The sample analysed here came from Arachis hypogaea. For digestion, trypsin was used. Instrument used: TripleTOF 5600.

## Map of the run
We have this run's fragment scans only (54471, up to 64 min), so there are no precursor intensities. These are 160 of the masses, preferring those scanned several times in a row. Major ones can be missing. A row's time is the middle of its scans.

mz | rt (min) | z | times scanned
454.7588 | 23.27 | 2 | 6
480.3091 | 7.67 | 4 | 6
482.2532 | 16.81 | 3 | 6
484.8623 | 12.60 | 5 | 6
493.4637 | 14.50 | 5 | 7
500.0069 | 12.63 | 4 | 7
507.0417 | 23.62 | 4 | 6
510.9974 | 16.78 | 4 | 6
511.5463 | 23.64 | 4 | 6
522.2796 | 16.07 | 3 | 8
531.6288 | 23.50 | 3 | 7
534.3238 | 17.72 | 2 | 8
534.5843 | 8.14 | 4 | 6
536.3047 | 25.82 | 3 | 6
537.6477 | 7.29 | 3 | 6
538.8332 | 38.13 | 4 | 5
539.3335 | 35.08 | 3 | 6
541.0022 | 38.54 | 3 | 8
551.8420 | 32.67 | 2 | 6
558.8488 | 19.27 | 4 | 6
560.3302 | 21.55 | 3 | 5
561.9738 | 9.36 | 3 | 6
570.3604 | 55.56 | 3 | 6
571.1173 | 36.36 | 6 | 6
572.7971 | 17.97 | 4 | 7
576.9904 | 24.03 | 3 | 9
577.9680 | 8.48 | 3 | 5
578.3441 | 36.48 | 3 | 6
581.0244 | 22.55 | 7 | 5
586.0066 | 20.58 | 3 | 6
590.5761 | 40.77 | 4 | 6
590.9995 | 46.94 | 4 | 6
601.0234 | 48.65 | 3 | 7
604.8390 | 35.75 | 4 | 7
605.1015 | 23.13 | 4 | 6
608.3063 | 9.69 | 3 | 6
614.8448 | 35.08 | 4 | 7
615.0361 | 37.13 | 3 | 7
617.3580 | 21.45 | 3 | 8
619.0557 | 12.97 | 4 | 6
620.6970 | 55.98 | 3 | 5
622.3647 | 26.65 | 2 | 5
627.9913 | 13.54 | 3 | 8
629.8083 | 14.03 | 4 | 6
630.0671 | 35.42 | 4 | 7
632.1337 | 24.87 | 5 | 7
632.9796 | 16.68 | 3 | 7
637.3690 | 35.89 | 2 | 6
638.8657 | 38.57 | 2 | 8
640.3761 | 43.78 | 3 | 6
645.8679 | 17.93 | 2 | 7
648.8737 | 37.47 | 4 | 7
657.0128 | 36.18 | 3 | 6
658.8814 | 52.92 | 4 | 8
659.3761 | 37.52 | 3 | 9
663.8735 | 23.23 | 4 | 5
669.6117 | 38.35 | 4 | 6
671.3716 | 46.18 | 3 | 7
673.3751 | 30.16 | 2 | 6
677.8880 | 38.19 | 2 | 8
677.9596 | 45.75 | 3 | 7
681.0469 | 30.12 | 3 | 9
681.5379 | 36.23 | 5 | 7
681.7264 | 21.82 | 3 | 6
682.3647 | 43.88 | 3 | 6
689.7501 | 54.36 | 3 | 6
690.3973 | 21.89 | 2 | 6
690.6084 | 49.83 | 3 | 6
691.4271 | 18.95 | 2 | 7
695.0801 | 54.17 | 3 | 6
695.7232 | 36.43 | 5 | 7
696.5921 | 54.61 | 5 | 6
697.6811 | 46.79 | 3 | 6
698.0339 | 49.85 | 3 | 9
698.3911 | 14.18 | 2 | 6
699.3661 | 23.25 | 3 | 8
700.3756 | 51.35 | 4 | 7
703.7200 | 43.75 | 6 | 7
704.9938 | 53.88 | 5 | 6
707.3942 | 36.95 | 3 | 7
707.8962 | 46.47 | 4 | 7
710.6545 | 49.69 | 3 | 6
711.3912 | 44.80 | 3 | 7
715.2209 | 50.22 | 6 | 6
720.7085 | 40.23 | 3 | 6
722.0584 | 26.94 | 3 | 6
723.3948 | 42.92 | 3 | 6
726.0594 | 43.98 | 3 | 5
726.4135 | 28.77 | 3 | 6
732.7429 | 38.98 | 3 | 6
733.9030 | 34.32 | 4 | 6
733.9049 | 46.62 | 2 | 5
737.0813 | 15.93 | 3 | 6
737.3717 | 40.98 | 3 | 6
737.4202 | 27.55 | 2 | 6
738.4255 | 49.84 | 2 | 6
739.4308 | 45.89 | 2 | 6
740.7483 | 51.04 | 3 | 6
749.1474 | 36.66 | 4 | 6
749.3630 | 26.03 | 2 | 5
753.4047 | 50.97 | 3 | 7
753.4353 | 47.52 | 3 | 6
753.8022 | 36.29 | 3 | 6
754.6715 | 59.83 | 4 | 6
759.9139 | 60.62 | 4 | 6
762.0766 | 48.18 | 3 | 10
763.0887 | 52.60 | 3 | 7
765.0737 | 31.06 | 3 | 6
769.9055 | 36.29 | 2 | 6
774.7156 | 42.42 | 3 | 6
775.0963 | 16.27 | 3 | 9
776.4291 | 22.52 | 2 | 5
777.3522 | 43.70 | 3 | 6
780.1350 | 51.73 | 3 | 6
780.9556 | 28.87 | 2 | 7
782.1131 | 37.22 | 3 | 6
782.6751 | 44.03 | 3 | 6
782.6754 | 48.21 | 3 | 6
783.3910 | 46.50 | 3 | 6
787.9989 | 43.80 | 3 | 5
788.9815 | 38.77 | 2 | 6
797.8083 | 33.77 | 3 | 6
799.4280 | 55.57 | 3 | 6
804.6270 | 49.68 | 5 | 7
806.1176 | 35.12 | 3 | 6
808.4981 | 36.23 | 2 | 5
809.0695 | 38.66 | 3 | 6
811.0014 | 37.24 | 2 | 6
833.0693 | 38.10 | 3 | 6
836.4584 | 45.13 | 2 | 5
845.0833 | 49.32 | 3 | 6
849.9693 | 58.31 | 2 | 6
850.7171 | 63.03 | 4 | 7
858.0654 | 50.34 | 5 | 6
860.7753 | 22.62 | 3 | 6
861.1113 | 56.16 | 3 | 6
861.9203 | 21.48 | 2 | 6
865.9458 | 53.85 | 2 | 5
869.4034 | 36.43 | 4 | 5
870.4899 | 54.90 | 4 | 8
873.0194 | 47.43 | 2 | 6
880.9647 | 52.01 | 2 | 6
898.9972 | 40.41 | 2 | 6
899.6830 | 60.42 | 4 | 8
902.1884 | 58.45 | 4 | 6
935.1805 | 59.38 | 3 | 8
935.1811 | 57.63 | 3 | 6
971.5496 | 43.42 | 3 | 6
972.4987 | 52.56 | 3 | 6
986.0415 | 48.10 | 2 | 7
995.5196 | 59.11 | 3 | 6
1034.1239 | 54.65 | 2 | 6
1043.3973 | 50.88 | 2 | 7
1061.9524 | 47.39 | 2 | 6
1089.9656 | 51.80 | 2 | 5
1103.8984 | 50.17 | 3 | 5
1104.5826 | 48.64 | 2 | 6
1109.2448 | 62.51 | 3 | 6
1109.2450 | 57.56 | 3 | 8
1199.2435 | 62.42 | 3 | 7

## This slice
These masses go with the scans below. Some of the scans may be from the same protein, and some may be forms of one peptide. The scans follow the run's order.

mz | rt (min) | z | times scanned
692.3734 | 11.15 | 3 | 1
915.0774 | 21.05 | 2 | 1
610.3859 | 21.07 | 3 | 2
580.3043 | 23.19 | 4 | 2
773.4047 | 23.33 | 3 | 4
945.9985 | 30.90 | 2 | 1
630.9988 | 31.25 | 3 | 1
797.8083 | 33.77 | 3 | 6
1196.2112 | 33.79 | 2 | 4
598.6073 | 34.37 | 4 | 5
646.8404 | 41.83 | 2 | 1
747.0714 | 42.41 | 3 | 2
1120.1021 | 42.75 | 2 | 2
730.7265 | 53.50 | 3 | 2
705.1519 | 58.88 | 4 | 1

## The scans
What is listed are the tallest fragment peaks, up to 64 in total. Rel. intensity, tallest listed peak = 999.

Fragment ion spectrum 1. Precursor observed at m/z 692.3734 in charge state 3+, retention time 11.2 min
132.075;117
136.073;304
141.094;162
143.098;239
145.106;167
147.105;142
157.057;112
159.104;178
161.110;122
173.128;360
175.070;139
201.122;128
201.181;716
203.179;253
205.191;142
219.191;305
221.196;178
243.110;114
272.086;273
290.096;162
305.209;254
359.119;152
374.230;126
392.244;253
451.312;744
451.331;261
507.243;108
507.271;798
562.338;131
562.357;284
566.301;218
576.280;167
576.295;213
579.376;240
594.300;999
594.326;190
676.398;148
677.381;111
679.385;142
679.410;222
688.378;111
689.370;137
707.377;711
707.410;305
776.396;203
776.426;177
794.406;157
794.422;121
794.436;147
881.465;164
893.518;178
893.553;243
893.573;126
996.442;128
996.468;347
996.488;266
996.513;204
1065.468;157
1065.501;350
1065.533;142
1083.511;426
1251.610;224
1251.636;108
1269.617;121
Identified fragments: 451.312 [y1 +K[iTRAQ8plex]], 579.376 [y2 +Q], 893.553 [y5 +SIN], 392.244 [b1 +[iTRAQ8plex]-S], 507.271 [b2 +D], 594.300 [b3 +S], 707.377 [b4 +I], 794.422 [b5 +S], 881.465 [b6 +S], 996.488 [b7 +D], 1083.511 [b8 +S], 1269.617 [b10 +VS], 562.357 [y2-NH3], 676.398 [y3-NH3], 776.426 [y12-NH3^2], 576.295 [b3-H2O], 689.370 [b4-H2O], 776.396 [b5-H2O], 1065.501 [b8-H2O], 1251.610 [b10-H2O], 566.301 [a3], 173.128 [SI-CO internal], 175.070 [SS internal], 201.122 [SI internal], 243.110 [NQ internal], 272.086 [SSD-H2O internal], 290.096 [SSD internal]
What it could be:
- [iTRAQ8plex]-SDSISSDSVSINQK[iTRAQ8plex] - 99%

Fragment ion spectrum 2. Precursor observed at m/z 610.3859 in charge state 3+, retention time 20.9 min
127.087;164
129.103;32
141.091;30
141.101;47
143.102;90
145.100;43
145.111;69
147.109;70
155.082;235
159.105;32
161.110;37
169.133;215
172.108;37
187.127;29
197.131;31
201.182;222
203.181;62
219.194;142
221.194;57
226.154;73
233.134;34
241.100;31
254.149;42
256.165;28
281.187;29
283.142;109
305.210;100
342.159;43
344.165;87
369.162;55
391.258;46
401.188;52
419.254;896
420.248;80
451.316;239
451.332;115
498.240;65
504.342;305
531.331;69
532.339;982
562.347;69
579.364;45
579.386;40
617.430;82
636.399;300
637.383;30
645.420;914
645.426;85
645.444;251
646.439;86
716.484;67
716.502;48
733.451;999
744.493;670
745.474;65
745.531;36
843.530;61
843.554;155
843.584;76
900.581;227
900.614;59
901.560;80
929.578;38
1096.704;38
Identified fragments: 451.316 [y1 +K[iTRAQ8plex]], 579.386 [y2 +Q], 636.399 [y3 +G], 733.451 [y4 +P], 929.578 [y6 +PV], 419.254 [b1 +[iTRAQ8plex]-N], 532.339 [b2 +I], 645.426 [b3 +L], 744.493 [b4 +V], 843.554 [b5 +V], 900.581 [b6 +G], 1096.704 [b8 +PV], 562.347 [y2-NH3], 391.258 [a1], 504.342 [a2], 617.430 [a3], 716.502 [a4], 127.087 [GP-CO internal], 155.082 [GP internal], 254.149 [VGP internal], 256.165 [VVG internal], 283.142 [PGQ internal], 305.210 [tag ion]
What it could be:
- [iTRAQ8plex]-NILVVGPVPGQK[iTRAQ8plex] - 99%

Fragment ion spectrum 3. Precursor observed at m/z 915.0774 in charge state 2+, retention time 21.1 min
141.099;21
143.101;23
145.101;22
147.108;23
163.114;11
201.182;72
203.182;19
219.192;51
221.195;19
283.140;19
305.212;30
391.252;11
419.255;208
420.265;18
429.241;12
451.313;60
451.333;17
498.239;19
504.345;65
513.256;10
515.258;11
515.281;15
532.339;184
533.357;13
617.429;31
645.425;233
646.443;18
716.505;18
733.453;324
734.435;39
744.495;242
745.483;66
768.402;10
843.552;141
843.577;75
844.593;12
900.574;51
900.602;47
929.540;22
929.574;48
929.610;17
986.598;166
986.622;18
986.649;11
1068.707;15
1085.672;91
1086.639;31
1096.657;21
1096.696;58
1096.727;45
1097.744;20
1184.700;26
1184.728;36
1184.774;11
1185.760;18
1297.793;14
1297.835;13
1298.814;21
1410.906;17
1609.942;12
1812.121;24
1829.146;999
Same neutral mass as scan 2, at another charge and at about the same time. Shared peaks include scan 2's b3, b4, b5, b6, b8, y1, y4 and y6.
Identified fragments: 451.313 [y1 +K[iTRAQ8plex]], 733.453 [y4 +PGQ], 929.574 [y6 +PV], 986.598 [y7 +G], 1085.672 [y8 +V], 1184.728 [y9 +V], 1297.835 [y10 +L], 1410.906 [y11 +I], 419.255 [b1 +[iTRAQ8plex]-N], 532.339 [b2 +I], 645.425 [b3 +L], 744.495 [b4 +V], 843.552 [b5 +V], 900.574 [b6 +G], 1096.696 [b8 +PV], 504.345 [a2], 617.429 [a3], 1068.707 [a8], 1829.146 [precursor], 283.140 [PGQ internal], 305.212 [tag ion]
What it could be:
- [iTRAQ8plex]-NILVVGPVPGQK[iTRAQ8plex] - 99%

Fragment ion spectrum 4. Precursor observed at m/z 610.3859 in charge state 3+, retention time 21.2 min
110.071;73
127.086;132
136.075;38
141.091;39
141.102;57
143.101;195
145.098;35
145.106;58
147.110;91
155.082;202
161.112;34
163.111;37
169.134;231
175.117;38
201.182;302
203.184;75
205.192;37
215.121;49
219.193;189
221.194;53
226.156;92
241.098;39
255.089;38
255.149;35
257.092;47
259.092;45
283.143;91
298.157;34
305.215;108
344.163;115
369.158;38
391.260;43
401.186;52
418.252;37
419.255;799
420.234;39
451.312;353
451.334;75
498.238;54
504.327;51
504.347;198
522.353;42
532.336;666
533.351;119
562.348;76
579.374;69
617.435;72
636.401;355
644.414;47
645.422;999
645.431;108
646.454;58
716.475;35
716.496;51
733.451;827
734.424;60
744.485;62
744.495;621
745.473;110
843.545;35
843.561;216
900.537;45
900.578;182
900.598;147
Same precursor as scan 2 and at about the same time. The peaks in common include scan 2's b3, b4, b5, b6, y1, y2, y3 and y4.
Identified fragments: 451.312 [y1 +K[iTRAQ8plex]], 579.374 [y2 +Q], 636.401 [y3 +G], 733.451 [y4 +P], 419.255 [b1 +[iTRAQ8plex]-N], 532.336 [b2 +I], 645.422 [b3 +L], 744.495 [b4 +V], 843.561 [b5 +V], 900.578 [b6 +G], 562.348 [y2-NH3], 391.260 [a1], 504.347 [a2], 617.435 [a3], 716.496 [a4], 127.086 [GP-CO internal], 155.082 [GP internal]
What it could be:
- [iTRAQ8plex]-NILVVGPVPGQK[iTRAQ8plex] - 99%

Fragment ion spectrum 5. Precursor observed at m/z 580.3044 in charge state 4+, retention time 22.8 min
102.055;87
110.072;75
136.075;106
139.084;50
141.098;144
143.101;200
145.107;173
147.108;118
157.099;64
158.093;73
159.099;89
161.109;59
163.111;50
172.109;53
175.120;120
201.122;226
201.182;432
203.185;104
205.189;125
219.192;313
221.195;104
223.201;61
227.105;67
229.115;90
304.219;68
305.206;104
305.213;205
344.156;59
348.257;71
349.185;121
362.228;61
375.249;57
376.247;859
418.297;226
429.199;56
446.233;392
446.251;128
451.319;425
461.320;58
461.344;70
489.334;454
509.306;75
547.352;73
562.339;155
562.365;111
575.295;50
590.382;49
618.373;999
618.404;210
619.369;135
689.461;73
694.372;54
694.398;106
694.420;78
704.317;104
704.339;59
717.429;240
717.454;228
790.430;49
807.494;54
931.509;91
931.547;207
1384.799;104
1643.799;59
Identified fragments: 175.120 [y1 +R], 349.185 [y3 +SS], 446.233 [y4 +P], 704.317 [y6 +EE], 1643.799 [y14], 418.297 [b1 +[iTRAQ8plex]-L], 790.430 [b4 +EQD], 1384.799 [b9], 158.093 [y1-NH3], 344.156 [y6-NH3^2], 619.369 [b8-H2O^2], 102.055 [imm. E], 305.213 [tag ion]
What it could be:
- [iTRAQ8plex]-LEQDIVRPEMVEEPSSR - 85%

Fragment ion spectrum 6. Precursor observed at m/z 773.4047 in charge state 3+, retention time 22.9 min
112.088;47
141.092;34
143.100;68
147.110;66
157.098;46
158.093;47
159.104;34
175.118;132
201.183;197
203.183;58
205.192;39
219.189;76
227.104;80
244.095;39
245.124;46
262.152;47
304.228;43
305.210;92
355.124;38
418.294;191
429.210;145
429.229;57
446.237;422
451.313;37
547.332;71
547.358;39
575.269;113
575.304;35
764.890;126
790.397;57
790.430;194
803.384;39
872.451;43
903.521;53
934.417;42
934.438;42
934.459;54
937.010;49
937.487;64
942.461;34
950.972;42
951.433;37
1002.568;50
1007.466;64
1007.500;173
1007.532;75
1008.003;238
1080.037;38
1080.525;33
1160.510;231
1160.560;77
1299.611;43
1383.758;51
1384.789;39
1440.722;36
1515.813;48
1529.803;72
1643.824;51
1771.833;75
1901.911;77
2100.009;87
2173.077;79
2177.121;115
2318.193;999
The same neutral mass as scan 5, in a different charge state and at about the same time. Shared peaks include that scan's b1, b4, b9, y1, y4 and y14.
Identified fragments: 175.118 [y1 +R], 262.152 [y2 +S], 446.237 [y4 +PS], 575.269 [y5 +E], 803.384 [y7 +VE], 934.438 [y8 +M], 1160.510 [y10 +PE], 764.890 [y13^2 +IVR], 1643.824 [y14 +D], 1771.833 [y15 +Q], 950.972 [y16^2 +E], 418.294 [b1 +[iTRAQ8plex]-L], 547.332 [b2 +E], 790.430 [b4 +QD], 903.521 [b5 +I], 1002.568 [b6 +V], 1384.789 [b9 +RPE], 1515.813 [b10 +M], 872.451 [b12^2 +VE], 158.093 [y1-NH3], 245.124 [y2-NH3], 429.210 [y4-NH3], 1299.611 [y11-NH3], 942.461 [y16-NH3^2], 2318.193 [precursor], 112.088 [imm. R-NH3], 305.210 [tag ion]
What it could be:
- [iTRAQ8plex]-LEQDIVRPEMVEEPSSR - 99%

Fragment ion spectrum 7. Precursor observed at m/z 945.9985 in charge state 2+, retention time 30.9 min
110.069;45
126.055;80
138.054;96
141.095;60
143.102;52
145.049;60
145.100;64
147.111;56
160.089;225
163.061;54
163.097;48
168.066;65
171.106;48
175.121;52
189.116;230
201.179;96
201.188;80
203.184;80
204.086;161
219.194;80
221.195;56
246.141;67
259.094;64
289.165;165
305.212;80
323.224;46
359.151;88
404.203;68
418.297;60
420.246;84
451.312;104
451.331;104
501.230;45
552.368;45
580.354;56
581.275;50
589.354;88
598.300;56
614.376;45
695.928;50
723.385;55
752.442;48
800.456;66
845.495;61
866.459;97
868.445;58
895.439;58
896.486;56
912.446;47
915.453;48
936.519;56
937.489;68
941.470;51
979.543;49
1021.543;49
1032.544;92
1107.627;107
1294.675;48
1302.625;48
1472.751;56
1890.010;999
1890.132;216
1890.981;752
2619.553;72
Identified fragments: 175.121 [y1 +R], 289.165 [y3 +GG], 598.300 [y6 +PPN[Deamidated]], 912.446 [y8 +QW], 1302.625 [y11 +YNL], 1472.751 [y13 +AV], 589.354 [b3 +[iTRAQ8plex]-NAV], 752.442 [b4 +Y], 866.459 [b5 +N], 979.543 [b6 +L], 1107.627 [b7 +Q], 581.275 [y6-NH3], 937.489 [precursor-NH3^2]
What it could be:
- [iTRAQ8plex]-NAVYNLQWPPN[Deamidated]GGR - 70%

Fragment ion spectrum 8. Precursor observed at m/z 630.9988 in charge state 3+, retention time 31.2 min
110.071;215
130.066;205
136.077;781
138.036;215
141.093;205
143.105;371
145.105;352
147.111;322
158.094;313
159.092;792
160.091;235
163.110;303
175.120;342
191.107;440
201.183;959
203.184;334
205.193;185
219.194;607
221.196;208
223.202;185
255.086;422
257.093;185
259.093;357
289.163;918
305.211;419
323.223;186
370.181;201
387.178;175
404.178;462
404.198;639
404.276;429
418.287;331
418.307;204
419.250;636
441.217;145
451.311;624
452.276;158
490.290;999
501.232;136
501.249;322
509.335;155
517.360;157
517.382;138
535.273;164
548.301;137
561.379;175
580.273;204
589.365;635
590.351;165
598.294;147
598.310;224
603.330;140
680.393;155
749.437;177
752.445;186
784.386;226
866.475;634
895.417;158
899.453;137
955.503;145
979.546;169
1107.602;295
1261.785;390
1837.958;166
Identified fragments: 175.120 [y1 +R], 289.163 [y3 +GG], 501.249 [y5 +PN[Deamidated]], 598.294 [y6 +P], 784.386 [y7 +W], 419.250 [b1 +[iTRAQ8plex]-N], 490.290 [b2 +A], 589.365 [b3 +V], 866.475 [b5 +YN], 979.546 [b6 +L], 1107.602 [b7 +Q], 158.094 [y1-NH3], 895.417 [y8-NH3], 136.077 [imm. Y], 159.092 [imm. W]
What it could be:
- [iTRAQ8plex]-NAVYNLQWPPN[Deamidated]GGR - 98%

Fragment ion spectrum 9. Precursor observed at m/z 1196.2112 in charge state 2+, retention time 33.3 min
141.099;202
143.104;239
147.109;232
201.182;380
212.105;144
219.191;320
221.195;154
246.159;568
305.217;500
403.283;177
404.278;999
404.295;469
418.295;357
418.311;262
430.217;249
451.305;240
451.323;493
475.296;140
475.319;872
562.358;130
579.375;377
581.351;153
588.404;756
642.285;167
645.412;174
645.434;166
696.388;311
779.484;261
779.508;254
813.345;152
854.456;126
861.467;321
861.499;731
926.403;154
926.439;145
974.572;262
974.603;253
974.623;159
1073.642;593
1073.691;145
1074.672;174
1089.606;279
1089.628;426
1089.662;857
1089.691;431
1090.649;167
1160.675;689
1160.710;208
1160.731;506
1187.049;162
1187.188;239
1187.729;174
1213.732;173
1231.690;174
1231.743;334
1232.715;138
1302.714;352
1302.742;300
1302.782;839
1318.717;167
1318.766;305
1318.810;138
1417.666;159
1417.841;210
Identified fragments: 451.323 [y1 +K[iTRAQ8plex]], 579.375 [y2 +Q], 779.484 [y4 +SL], 1089.662 [y7 +PNV], 1160.710 [y8 +A], 1318.766 [y10 +SA], 1417.841 [y11 +V], 404.278 [b1 +[iTRAQ8plex]-V], 475.319 [b2 +A], 588.404 [b3 +L], 645.434 [b4 +G], 861.499 [b6 +TD], 974.572 [b7 +I], 1073.642 [b8 +V], 1160.675 [b9 +S], 1231.743 [b10 +A], 1302.742 [b11 +A], 562.358 [y2-NH3], 974.603 [y6-H2O], 1213.732 [b10-H2O], 1187.188 [precursor-H2O^2], 212.105 [PN internal]
What it could be:
- [iTRAQ8plex]-VALGTDIVSAAPNVSLQK[iTRAQ8plex] - 99%

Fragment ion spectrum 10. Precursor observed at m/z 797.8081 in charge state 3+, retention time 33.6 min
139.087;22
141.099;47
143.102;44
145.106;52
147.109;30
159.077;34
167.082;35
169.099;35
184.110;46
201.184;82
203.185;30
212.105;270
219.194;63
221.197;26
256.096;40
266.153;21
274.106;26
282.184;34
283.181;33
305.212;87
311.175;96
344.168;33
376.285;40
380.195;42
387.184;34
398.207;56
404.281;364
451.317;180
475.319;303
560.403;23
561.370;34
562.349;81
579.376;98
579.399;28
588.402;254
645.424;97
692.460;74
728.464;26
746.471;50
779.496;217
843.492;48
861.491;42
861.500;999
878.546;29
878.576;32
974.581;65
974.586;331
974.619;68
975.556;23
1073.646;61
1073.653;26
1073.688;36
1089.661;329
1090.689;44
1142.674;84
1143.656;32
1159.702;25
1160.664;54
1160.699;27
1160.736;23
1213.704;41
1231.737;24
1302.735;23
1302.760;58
The same neutral mass as scan 9, in a different charge state and at about the same time. Shared peaks include scan 9's b8, b9, b10, b11, y1, y2, y4 and y7.
Identified fragments: 451.317 [y1 +K[iTRAQ8plex]], 579.376 [y2 +Q], 692.460 [y3 +L], 779.496 [y4 +S], 1089.661 [y7 +PNV], 404.281 [b1 +[iTRAQ8plex]-V], 475.319 [b2 +A], 588.402 [b3 +L], 645.424 [b4 +G], 746.471 [b5 +T], 861.500 [b6 +D], 974.581 [b7 +I], 1073.653 [b8 +V], 1160.699 [b9 +S], 1231.737 [b10 +A], 1302.760 [b11 +A], 561.370 [y2-H2O], 562.349 [y2-NH3], 974.586 [y6-H2O], 1143.656 [y8-NH3], 728.464 [b5-H2O], 843.492 [b6-H2O], 1142.674 [b9-H2O], 1213.704 [b10-H2O], 376.285 [a1], 560.403 [a3], 159.077 [GT internal], 169.099 [AP internal], 184.110 [PN-CO internal], 212.105 [PN internal], 274.106 [GTD internal], 398.207 [PNVS internal], 305.212 [tag ion]
What it could be:
- [iTRAQ8plex]-VALGTDIVSAAPNVSLQK[iTRAQ8plex] - 99%

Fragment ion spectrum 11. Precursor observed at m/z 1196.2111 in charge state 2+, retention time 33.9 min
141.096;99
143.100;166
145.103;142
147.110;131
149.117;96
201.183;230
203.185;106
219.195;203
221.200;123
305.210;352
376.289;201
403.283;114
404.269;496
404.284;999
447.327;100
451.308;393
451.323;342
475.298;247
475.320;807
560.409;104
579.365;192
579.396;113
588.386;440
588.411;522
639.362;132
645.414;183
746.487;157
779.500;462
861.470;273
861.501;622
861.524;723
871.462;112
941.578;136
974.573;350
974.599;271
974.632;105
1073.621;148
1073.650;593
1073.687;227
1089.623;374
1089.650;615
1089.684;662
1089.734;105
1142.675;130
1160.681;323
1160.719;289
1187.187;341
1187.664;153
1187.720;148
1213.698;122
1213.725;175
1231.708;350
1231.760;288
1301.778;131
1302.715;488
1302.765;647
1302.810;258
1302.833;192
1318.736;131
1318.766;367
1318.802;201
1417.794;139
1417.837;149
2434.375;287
Same precursor as scan 9. The peaks in common include scan 9's b9, b11, y1, y2, y4, y7, y10 and y11.
Identified fragments: 451.323 [y1 +K[iTRAQ8plex]], 579.365 [y2 +Q], 779.500 [y4 +SL], 1089.650 [y7 +PNV], 1318.766 [y10 +SAA], 1417.837 [y11 +V], 404.284 [b1 +[iTRAQ8plex]-V], 475.320 [b2 +A], 588.411 [b3 +L], 645.414 [b4 +G], 861.501 [b6 +TD], 974.573 [b7 +I], 1073.650 [b8 +V], 1160.681 [b9 +S], 1231.708 [b10 +A], 1302.765 [b11 +A], 861.524 [y5-NH3], 974.599 [y6-H2O], 1213.725 [y9-H2O], 1142.675 [b9-H2O], 1213.698 [b10-H2O], 376.289 [a1], 447.327 [a2], 560.409 [a3], 1187.187 [precursor-H2O^2]
What it could be:
- [iTRAQ8plex]-VALGTDIVSAAPNVSLQK[iTRAQ8plex] - 99%

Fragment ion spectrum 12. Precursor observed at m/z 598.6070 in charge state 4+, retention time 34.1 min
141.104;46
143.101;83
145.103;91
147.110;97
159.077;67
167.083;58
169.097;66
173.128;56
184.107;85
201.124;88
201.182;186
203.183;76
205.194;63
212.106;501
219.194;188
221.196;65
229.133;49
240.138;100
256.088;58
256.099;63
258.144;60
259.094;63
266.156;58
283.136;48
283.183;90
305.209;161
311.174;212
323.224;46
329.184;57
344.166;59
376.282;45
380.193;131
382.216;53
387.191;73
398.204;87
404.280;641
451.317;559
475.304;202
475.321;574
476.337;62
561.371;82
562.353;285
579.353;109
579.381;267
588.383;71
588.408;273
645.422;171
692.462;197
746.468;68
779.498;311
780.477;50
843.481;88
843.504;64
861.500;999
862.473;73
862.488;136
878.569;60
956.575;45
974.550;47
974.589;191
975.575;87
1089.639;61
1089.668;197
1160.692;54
The same neutral mass as scan 10, at another charge and at about the same time. Shared peaks include scan 10's b6, b7, b9, y1, y2, y3, y4 and y7.
Identified fragments: 451.317 [y1 +K[iTRAQ8plex]], 579.381 [y2 +Q], 692.462 [y3 +L], 779.498 [y4 +S], 878.569 [y5 +V], 1089.668 [y7 +PN], 404.280 [b1 +[iTRAQ8plex]-V], 475.321 [b2 +A], 588.408 [b3 +L], 645.422 [b4 +G], 746.468 [b5 +T], 861.500 [b6 +D], 974.589 [b7 +I], 1160.692 [b9 +VS], 561.371 [y2-H2O], 562.353 [y2-NH3], 975.575 [y6-NH3], 843.481 [b6-H2O], 956.575 [b7-H2O], 376.282 [a1], 141.104 [AP-CO internal], 159.077 [GT internal], 169.097 [AP internal], 173.128 [SL-CO internal], 201.124 [SL internal], 212.106 [PN internal], 240.138 [AAP internal], 258.144 [VSA internal], 311.174 [PNV internal], 329.184 [SLQ internal], 387.191 [LGTD internal], 398.204 [PNVS internal]
What it could be:
- [iTRAQ8plex]-VALGTDIVSAAPNVSLQK[iTRAQ8plex] - 99%

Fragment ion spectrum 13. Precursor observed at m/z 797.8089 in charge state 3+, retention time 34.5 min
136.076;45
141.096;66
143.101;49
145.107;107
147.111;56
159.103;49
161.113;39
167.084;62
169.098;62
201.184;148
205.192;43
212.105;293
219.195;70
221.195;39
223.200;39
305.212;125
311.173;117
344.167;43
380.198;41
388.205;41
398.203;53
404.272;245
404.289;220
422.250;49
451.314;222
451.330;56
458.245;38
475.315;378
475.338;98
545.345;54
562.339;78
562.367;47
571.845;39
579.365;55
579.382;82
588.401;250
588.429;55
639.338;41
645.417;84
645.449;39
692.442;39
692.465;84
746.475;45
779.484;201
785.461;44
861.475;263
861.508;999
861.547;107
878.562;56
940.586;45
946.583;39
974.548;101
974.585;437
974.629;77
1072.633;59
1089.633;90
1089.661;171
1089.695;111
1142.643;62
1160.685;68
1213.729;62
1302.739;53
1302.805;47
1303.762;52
Same precursor as scan 10. Shared peaks include scan 10's b7, b9, b11, y1, y2, y3, y4 and y7.
Identified fragments: 451.314 [y1 +K[iTRAQ8plex]], 579.382 [y2 +Q], 692.465 [y3 +L], 779.484 [y4 +S], 878.562 [y5 +V], 1089.661 [y7 +PN], 404.289 [b1 +[iTRAQ8plex]-V], 475.315 [b2 +A], 588.401 [b3 +L], 645.417 [b4 +G], 746.475 [b5 +T], 861.508 [b6 +D], 974.585 [b7 +I], 1160.685 [b9 +VS], 1302.739 [b11 +AA], 562.339 [y2-NH3], 861.547 [y5-NH3], 1072.633 [y7-NH3], 571.845 [y8-H2O^2], 1213.729 [b10-H2O], 946.583 [a7], 169.098 [AP internal], 212.105 [PN internal], 311.173 [PNV internal], 398.203 [PNVS internal], 305.212 [tag ion]
What it could be:
- [iTRAQ8plex]-VALGTDIVSAAPNVSLQK[iTRAQ8plex] - 99%

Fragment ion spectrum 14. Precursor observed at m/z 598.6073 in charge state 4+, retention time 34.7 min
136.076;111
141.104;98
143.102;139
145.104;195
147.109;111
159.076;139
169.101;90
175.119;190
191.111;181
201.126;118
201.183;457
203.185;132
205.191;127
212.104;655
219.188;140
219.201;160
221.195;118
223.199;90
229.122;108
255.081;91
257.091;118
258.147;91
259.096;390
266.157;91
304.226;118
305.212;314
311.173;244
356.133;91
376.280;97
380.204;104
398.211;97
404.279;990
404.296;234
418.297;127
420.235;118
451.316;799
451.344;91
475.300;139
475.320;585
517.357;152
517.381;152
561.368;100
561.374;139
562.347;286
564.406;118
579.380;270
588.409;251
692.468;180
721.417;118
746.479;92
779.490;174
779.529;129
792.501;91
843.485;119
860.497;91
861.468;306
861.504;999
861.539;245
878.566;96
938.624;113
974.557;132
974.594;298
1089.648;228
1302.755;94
The same precursor as scan 12. Shared peaks include that scan's b6, b7, y1, y2, y3, y4, y5 and y7.
Identified fragments: 451.316 [y1 +K[iTRAQ8plex]], 579.380 [y2 +Q], 692.468 [y3 +L], 779.490 [y4 +S], 878.566 [y5 +V], 1089.648 [y7 +PN], 404.279 [b1 +[iTRAQ8plex]-V], 475.320 [b2 +A], 588.409 [b3 +L], 746.479 [b5 +GT], 861.504 [b6 +D], 974.594 [b7 +I], 1302.755 [b11], 561.368 [y2-H2O], 562.347 [y2-NH3], 861.539 [y5-NH3], 843.485 [b6-H2O], 376.280 [a1], 159.076 [GT internal], 201.126 [SL internal], 212.104 [PN internal], 258.147 [VSA internal], 311.173 [PNV internal], 305.212 [tag ion]
What it could be:
- [iTRAQ8plex]-VALGTDIVSAAPNVSLQK[iTRAQ8plex] - 99%

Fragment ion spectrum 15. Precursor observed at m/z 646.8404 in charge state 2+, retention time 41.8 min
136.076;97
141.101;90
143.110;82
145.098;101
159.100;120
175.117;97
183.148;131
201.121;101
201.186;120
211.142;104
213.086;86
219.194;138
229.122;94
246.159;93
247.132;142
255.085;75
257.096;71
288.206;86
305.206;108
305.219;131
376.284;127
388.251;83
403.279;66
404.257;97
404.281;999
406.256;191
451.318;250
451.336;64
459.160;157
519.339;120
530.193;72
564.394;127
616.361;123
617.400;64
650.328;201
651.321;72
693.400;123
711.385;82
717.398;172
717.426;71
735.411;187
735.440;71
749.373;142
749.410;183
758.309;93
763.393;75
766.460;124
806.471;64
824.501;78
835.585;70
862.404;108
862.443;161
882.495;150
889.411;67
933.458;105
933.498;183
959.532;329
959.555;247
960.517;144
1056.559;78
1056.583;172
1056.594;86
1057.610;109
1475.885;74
Identified fragments: 247.132 [y2 +DI], 889.411 [y8], 404.281 [b1 +[iTRAQ8plex]-V], 616.361 [b3 +PD], 862.443 [b5 +MD], 933.458 [b6 +A], 229.122 [y2-H2O], 376.284 [a1], 459.160 [PDMD internal], 530.193 [PDMDA internal]
What it could be:
- [iTRAQ8plex]-VPDMDALDI - 95%
Likely interfering peptide: [iTRAQ8plex]-TIESFPPIVFAGEAR, charge 3, m/z 646.69; its peaks: 246.159 [y2], 650.328 [y6], 882.495 [b5], 959.532 [y9], 1056.594 [y10]

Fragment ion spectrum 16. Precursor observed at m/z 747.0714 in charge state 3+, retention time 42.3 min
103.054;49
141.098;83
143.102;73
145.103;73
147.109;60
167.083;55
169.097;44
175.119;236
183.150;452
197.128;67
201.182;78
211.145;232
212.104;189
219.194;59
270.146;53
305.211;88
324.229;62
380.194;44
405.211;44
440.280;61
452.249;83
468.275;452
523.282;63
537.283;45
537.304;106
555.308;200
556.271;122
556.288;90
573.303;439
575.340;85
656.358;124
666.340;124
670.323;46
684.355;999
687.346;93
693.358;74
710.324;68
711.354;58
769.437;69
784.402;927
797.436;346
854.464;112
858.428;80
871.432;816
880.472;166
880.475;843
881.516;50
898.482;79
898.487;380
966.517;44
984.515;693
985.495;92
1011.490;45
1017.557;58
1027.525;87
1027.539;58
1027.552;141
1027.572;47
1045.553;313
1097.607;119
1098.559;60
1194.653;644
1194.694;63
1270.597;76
Identified fragments: 175.119 [y1 +R], 405.211 [y3 +TE], 573.303 [y5 +PA], 687.346 [y6 +N], 784.402 [y7 +P], 871.432 [y8 +S], 984.515 [y9 +L], 1097.607 [y10 +I], 1194.653 [y11 +P], 468.275 [b1 +[iTRAQ8plex]-Y], 555.308 [b2 +S], 684.355 [b3 +E], 797.436 [b4 +I], 898.482 [b5 +T], 1045.553 [b6 +F], 556.271 [y5-NH3], 670.323 [y6-NH3], 966.517 [y9-H2O], 769.437 [y14-H2O^2], 537.304 [b2-H2O], 666.340 [b3-H2O], 880.472 [b5-H2O], 1027.539 [b6-H2O], 440.280 [a1], 656.358 [a3], 1017.557 [a6], 169.097 [PA internal], 183.150 [PI-CO internal], 211.145 [PI internal], 212.104 [PN internal], 270.146 [PAT internal], 324.229 [PIL internal], 380.194 [PNPA internal]
What it could be:
- [iTRAQ8plex]-YSEITFPILSPNPATER - 99%

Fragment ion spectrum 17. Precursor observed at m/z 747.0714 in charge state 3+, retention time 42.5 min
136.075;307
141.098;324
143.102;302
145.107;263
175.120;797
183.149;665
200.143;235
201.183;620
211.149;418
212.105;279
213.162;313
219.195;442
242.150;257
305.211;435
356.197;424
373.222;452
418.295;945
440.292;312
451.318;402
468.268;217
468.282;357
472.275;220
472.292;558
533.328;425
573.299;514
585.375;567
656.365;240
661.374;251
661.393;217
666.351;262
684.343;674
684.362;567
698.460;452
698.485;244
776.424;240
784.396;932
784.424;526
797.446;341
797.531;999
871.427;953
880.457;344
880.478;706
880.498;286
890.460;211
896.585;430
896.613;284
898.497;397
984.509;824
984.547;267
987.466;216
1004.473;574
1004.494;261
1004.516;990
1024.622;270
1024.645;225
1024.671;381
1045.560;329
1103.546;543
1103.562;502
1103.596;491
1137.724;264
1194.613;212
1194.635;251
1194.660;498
Same precursor as scan 16 and at about the same time. Recurring here: scan 16's b5, b6, y1, y5, y7, y8, y9 and y11.
Identified fragments: 175.120 [y1 +R], 573.299 [y5], 784.396 [y7 +PN], 871.427 [y8 +S], 984.509 [y9 +L], 1194.660 [y11 +PI], 468.282 [b1 +[iTRAQ8plex]-Y], 684.343 [b3 +SE], 797.446 [b4 +I], 898.497 [b5 +T], 1045.560 [b6 +F], 666.351 [b3-H2O], 880.478 [b5-H2O], 656.365 [a3], 136.075 [imm. Y]
What it could be:
- [iTRAQ8plex]-YSEITFPILSPNPATER - 99%
Likely interfering peptide: [iTRAQ8plex]-IDQDNNVIQVVILVPTR, charge 3, m/z 747.44; its peaks: 373.222 [y3], 472.292 [y4], 533.328 [b2], 585.375 [y5], 698.460 [y6], 797.531 [y7], 890.460 [b5], 1004.494 [b6], 1103.562 [b7]

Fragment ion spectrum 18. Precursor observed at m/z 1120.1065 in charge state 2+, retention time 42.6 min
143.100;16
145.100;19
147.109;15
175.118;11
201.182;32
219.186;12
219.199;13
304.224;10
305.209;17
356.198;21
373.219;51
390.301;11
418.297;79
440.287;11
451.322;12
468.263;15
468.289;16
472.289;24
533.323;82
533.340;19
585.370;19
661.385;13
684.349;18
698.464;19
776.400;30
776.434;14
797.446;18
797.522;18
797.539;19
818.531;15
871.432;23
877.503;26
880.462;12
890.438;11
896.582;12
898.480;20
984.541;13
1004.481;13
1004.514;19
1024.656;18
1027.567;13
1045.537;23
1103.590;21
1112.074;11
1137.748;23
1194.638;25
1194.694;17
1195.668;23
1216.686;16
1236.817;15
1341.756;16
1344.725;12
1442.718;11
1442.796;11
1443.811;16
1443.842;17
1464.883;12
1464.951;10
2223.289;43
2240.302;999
The same neutral mass as scan 16, at another charge and at about the same time. The peaks in common include scan 16's b3, b4, b5, b6, y1, y8 and y11.
Identified fragments: 175.118 [y1 +R], 871.432 [y8], 1194.638 [y11 +PIL], 684.349 [b3 +[iTRAQ8plex]-YSE], 797.446 [b4 +I], 898.480 [b5 +T], 1045.537 [b6 +F], 880.462 [b5-H2O], 440.287 [a1], 305.209 [tag ion]
What it could be:
- [iTRAQ8plex]-YSEITFPILSPNPATER - 90%

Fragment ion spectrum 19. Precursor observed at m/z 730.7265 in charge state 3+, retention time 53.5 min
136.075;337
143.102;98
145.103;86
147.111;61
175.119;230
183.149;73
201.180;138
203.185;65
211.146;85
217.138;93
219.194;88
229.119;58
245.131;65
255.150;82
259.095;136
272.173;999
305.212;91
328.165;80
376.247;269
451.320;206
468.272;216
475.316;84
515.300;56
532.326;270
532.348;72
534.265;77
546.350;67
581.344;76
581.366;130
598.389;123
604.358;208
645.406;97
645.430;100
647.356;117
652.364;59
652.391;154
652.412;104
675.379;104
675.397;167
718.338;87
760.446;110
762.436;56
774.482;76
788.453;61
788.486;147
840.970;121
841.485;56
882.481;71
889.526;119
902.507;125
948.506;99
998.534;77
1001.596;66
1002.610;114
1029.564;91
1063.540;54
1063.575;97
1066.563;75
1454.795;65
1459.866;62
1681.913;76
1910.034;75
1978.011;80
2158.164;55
Identified fragments: -
What it could be: no reliable match

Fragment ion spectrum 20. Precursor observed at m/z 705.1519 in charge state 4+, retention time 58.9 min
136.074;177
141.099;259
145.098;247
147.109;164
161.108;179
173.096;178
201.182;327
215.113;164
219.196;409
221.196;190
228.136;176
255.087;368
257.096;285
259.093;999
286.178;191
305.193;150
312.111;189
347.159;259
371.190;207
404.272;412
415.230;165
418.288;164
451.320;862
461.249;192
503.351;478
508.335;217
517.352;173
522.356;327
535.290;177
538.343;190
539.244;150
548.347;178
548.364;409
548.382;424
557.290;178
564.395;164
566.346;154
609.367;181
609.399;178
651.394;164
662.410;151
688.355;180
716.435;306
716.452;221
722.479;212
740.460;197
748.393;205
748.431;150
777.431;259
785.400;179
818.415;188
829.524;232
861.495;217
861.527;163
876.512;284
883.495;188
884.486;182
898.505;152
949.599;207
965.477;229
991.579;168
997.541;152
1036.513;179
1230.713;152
Identified fragments: 451.320 [y1 +K[iTRAQ8plex]], 548.364 [y2 +P], 662.410 [y3 +N], 777.431 [y4 +D], 876.512 [y5 +V], 566.346 [y8^2 +AAI], 286.178 [b3 +TAL], 145.098 [a2]
What it could be:
- TALVDAASVSLLLTTTEAAIVDNPK[iTRAQ8plex] - 90%

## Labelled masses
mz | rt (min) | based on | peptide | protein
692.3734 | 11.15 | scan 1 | [iTRAQ8plex]-SDSISSDSVSINQK[iTRAQ8plex] | SAP domain-containing protein (A0A445B8P8)
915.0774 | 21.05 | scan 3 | [iTRAQ8plex]-NILVVGPVPGQK[iTRAQ8plex] | petA
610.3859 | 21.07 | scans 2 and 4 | [iTRAQ8plex]-NILVVGPVPGQK[iTRAQ8plex] | petA
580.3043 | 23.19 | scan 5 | [iTRAQ8plex]-LEQDIVRPEMVEEPSSR | SAP domain-containing protein (A0A445B8P8)
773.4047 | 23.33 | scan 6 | [iTRAQ8plex]-LEQDIVRPEMVEEPSSR | SAP domain-containing protein (A0A445B8P8)
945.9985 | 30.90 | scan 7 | [iTRAQ8plex]-NAVYNLQWPPN[Deamidated]GGR (uncertain) | SAP domain-containing protein (A0A445B8P8), if the peptide is right
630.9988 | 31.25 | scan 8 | [iTRAQ8plex]-NAVYNLQWPPN[Deamidated]GGR | SAP domain-containing protein (A0A445B8P8)
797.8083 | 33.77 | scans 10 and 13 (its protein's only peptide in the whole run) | [iTRAQ8plex]-VALGTDIVSAAPNVSLQK[iTRAQ8plex] | Glutaredoxin-dependent peroxiredoxin (A0A444ZCL3) (rests on one peptide)
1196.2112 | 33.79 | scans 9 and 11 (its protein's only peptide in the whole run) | [iTRAQ8plex]-VALGTDIVSAAPNVSLQK[iTRAQ8plex] | Glutaredoxin-dependent peroxiredoxin (A0A444ZCL3) (rests on one peptide)
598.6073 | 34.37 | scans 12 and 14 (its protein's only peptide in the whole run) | [iTRAQ8plex]-VALGTDIVSAAPNVSLQK[iTRAQ8plex] | Glutaredoxin-dependent peroxiredoxin (A0A444ZCL3) (rests on one peptide)
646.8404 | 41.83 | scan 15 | [iTRAQ8plex]-VPDMDALDI | Chaperonin CPN60-like 2 (A0A444XD96)
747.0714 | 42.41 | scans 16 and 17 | [iTRAQ8plex]-YSEITFPILSPNPATER | petA
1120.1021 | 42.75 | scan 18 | [iTRAQ8plex]-YSEITFPILSPNPATER | petA
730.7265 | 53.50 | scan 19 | not assigned | -
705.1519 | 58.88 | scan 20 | TALVDAASVSLLLTTTEAAIVDNPK[iTRAQ8plex] | Chaperonin CPN60-like 2 (A0A444XD96)

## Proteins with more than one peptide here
- Scans 1, 5, 6 and 8: 3 peptides of SAP domain-containing protein (Ahy_A10g050154, A0A445B8P8). These scans cover residues 289-302, 316-332 and 587-600 of its 731 residues. Scan 7 may belong here too.
- Scans 2, 3, 4, 16, 17 and 18: 2 peptides of Cytochrome f (petA, A0A191UJ85). These scans cover residues 146-174 of its 320 residues.
- Scans 15 and 20: 2 peptides of Chaperonin CPN60-like 2 (Ahy_B09g095227, A0A444XD96). These scans cover residues 533-557 and 566-574 of its 574 residues.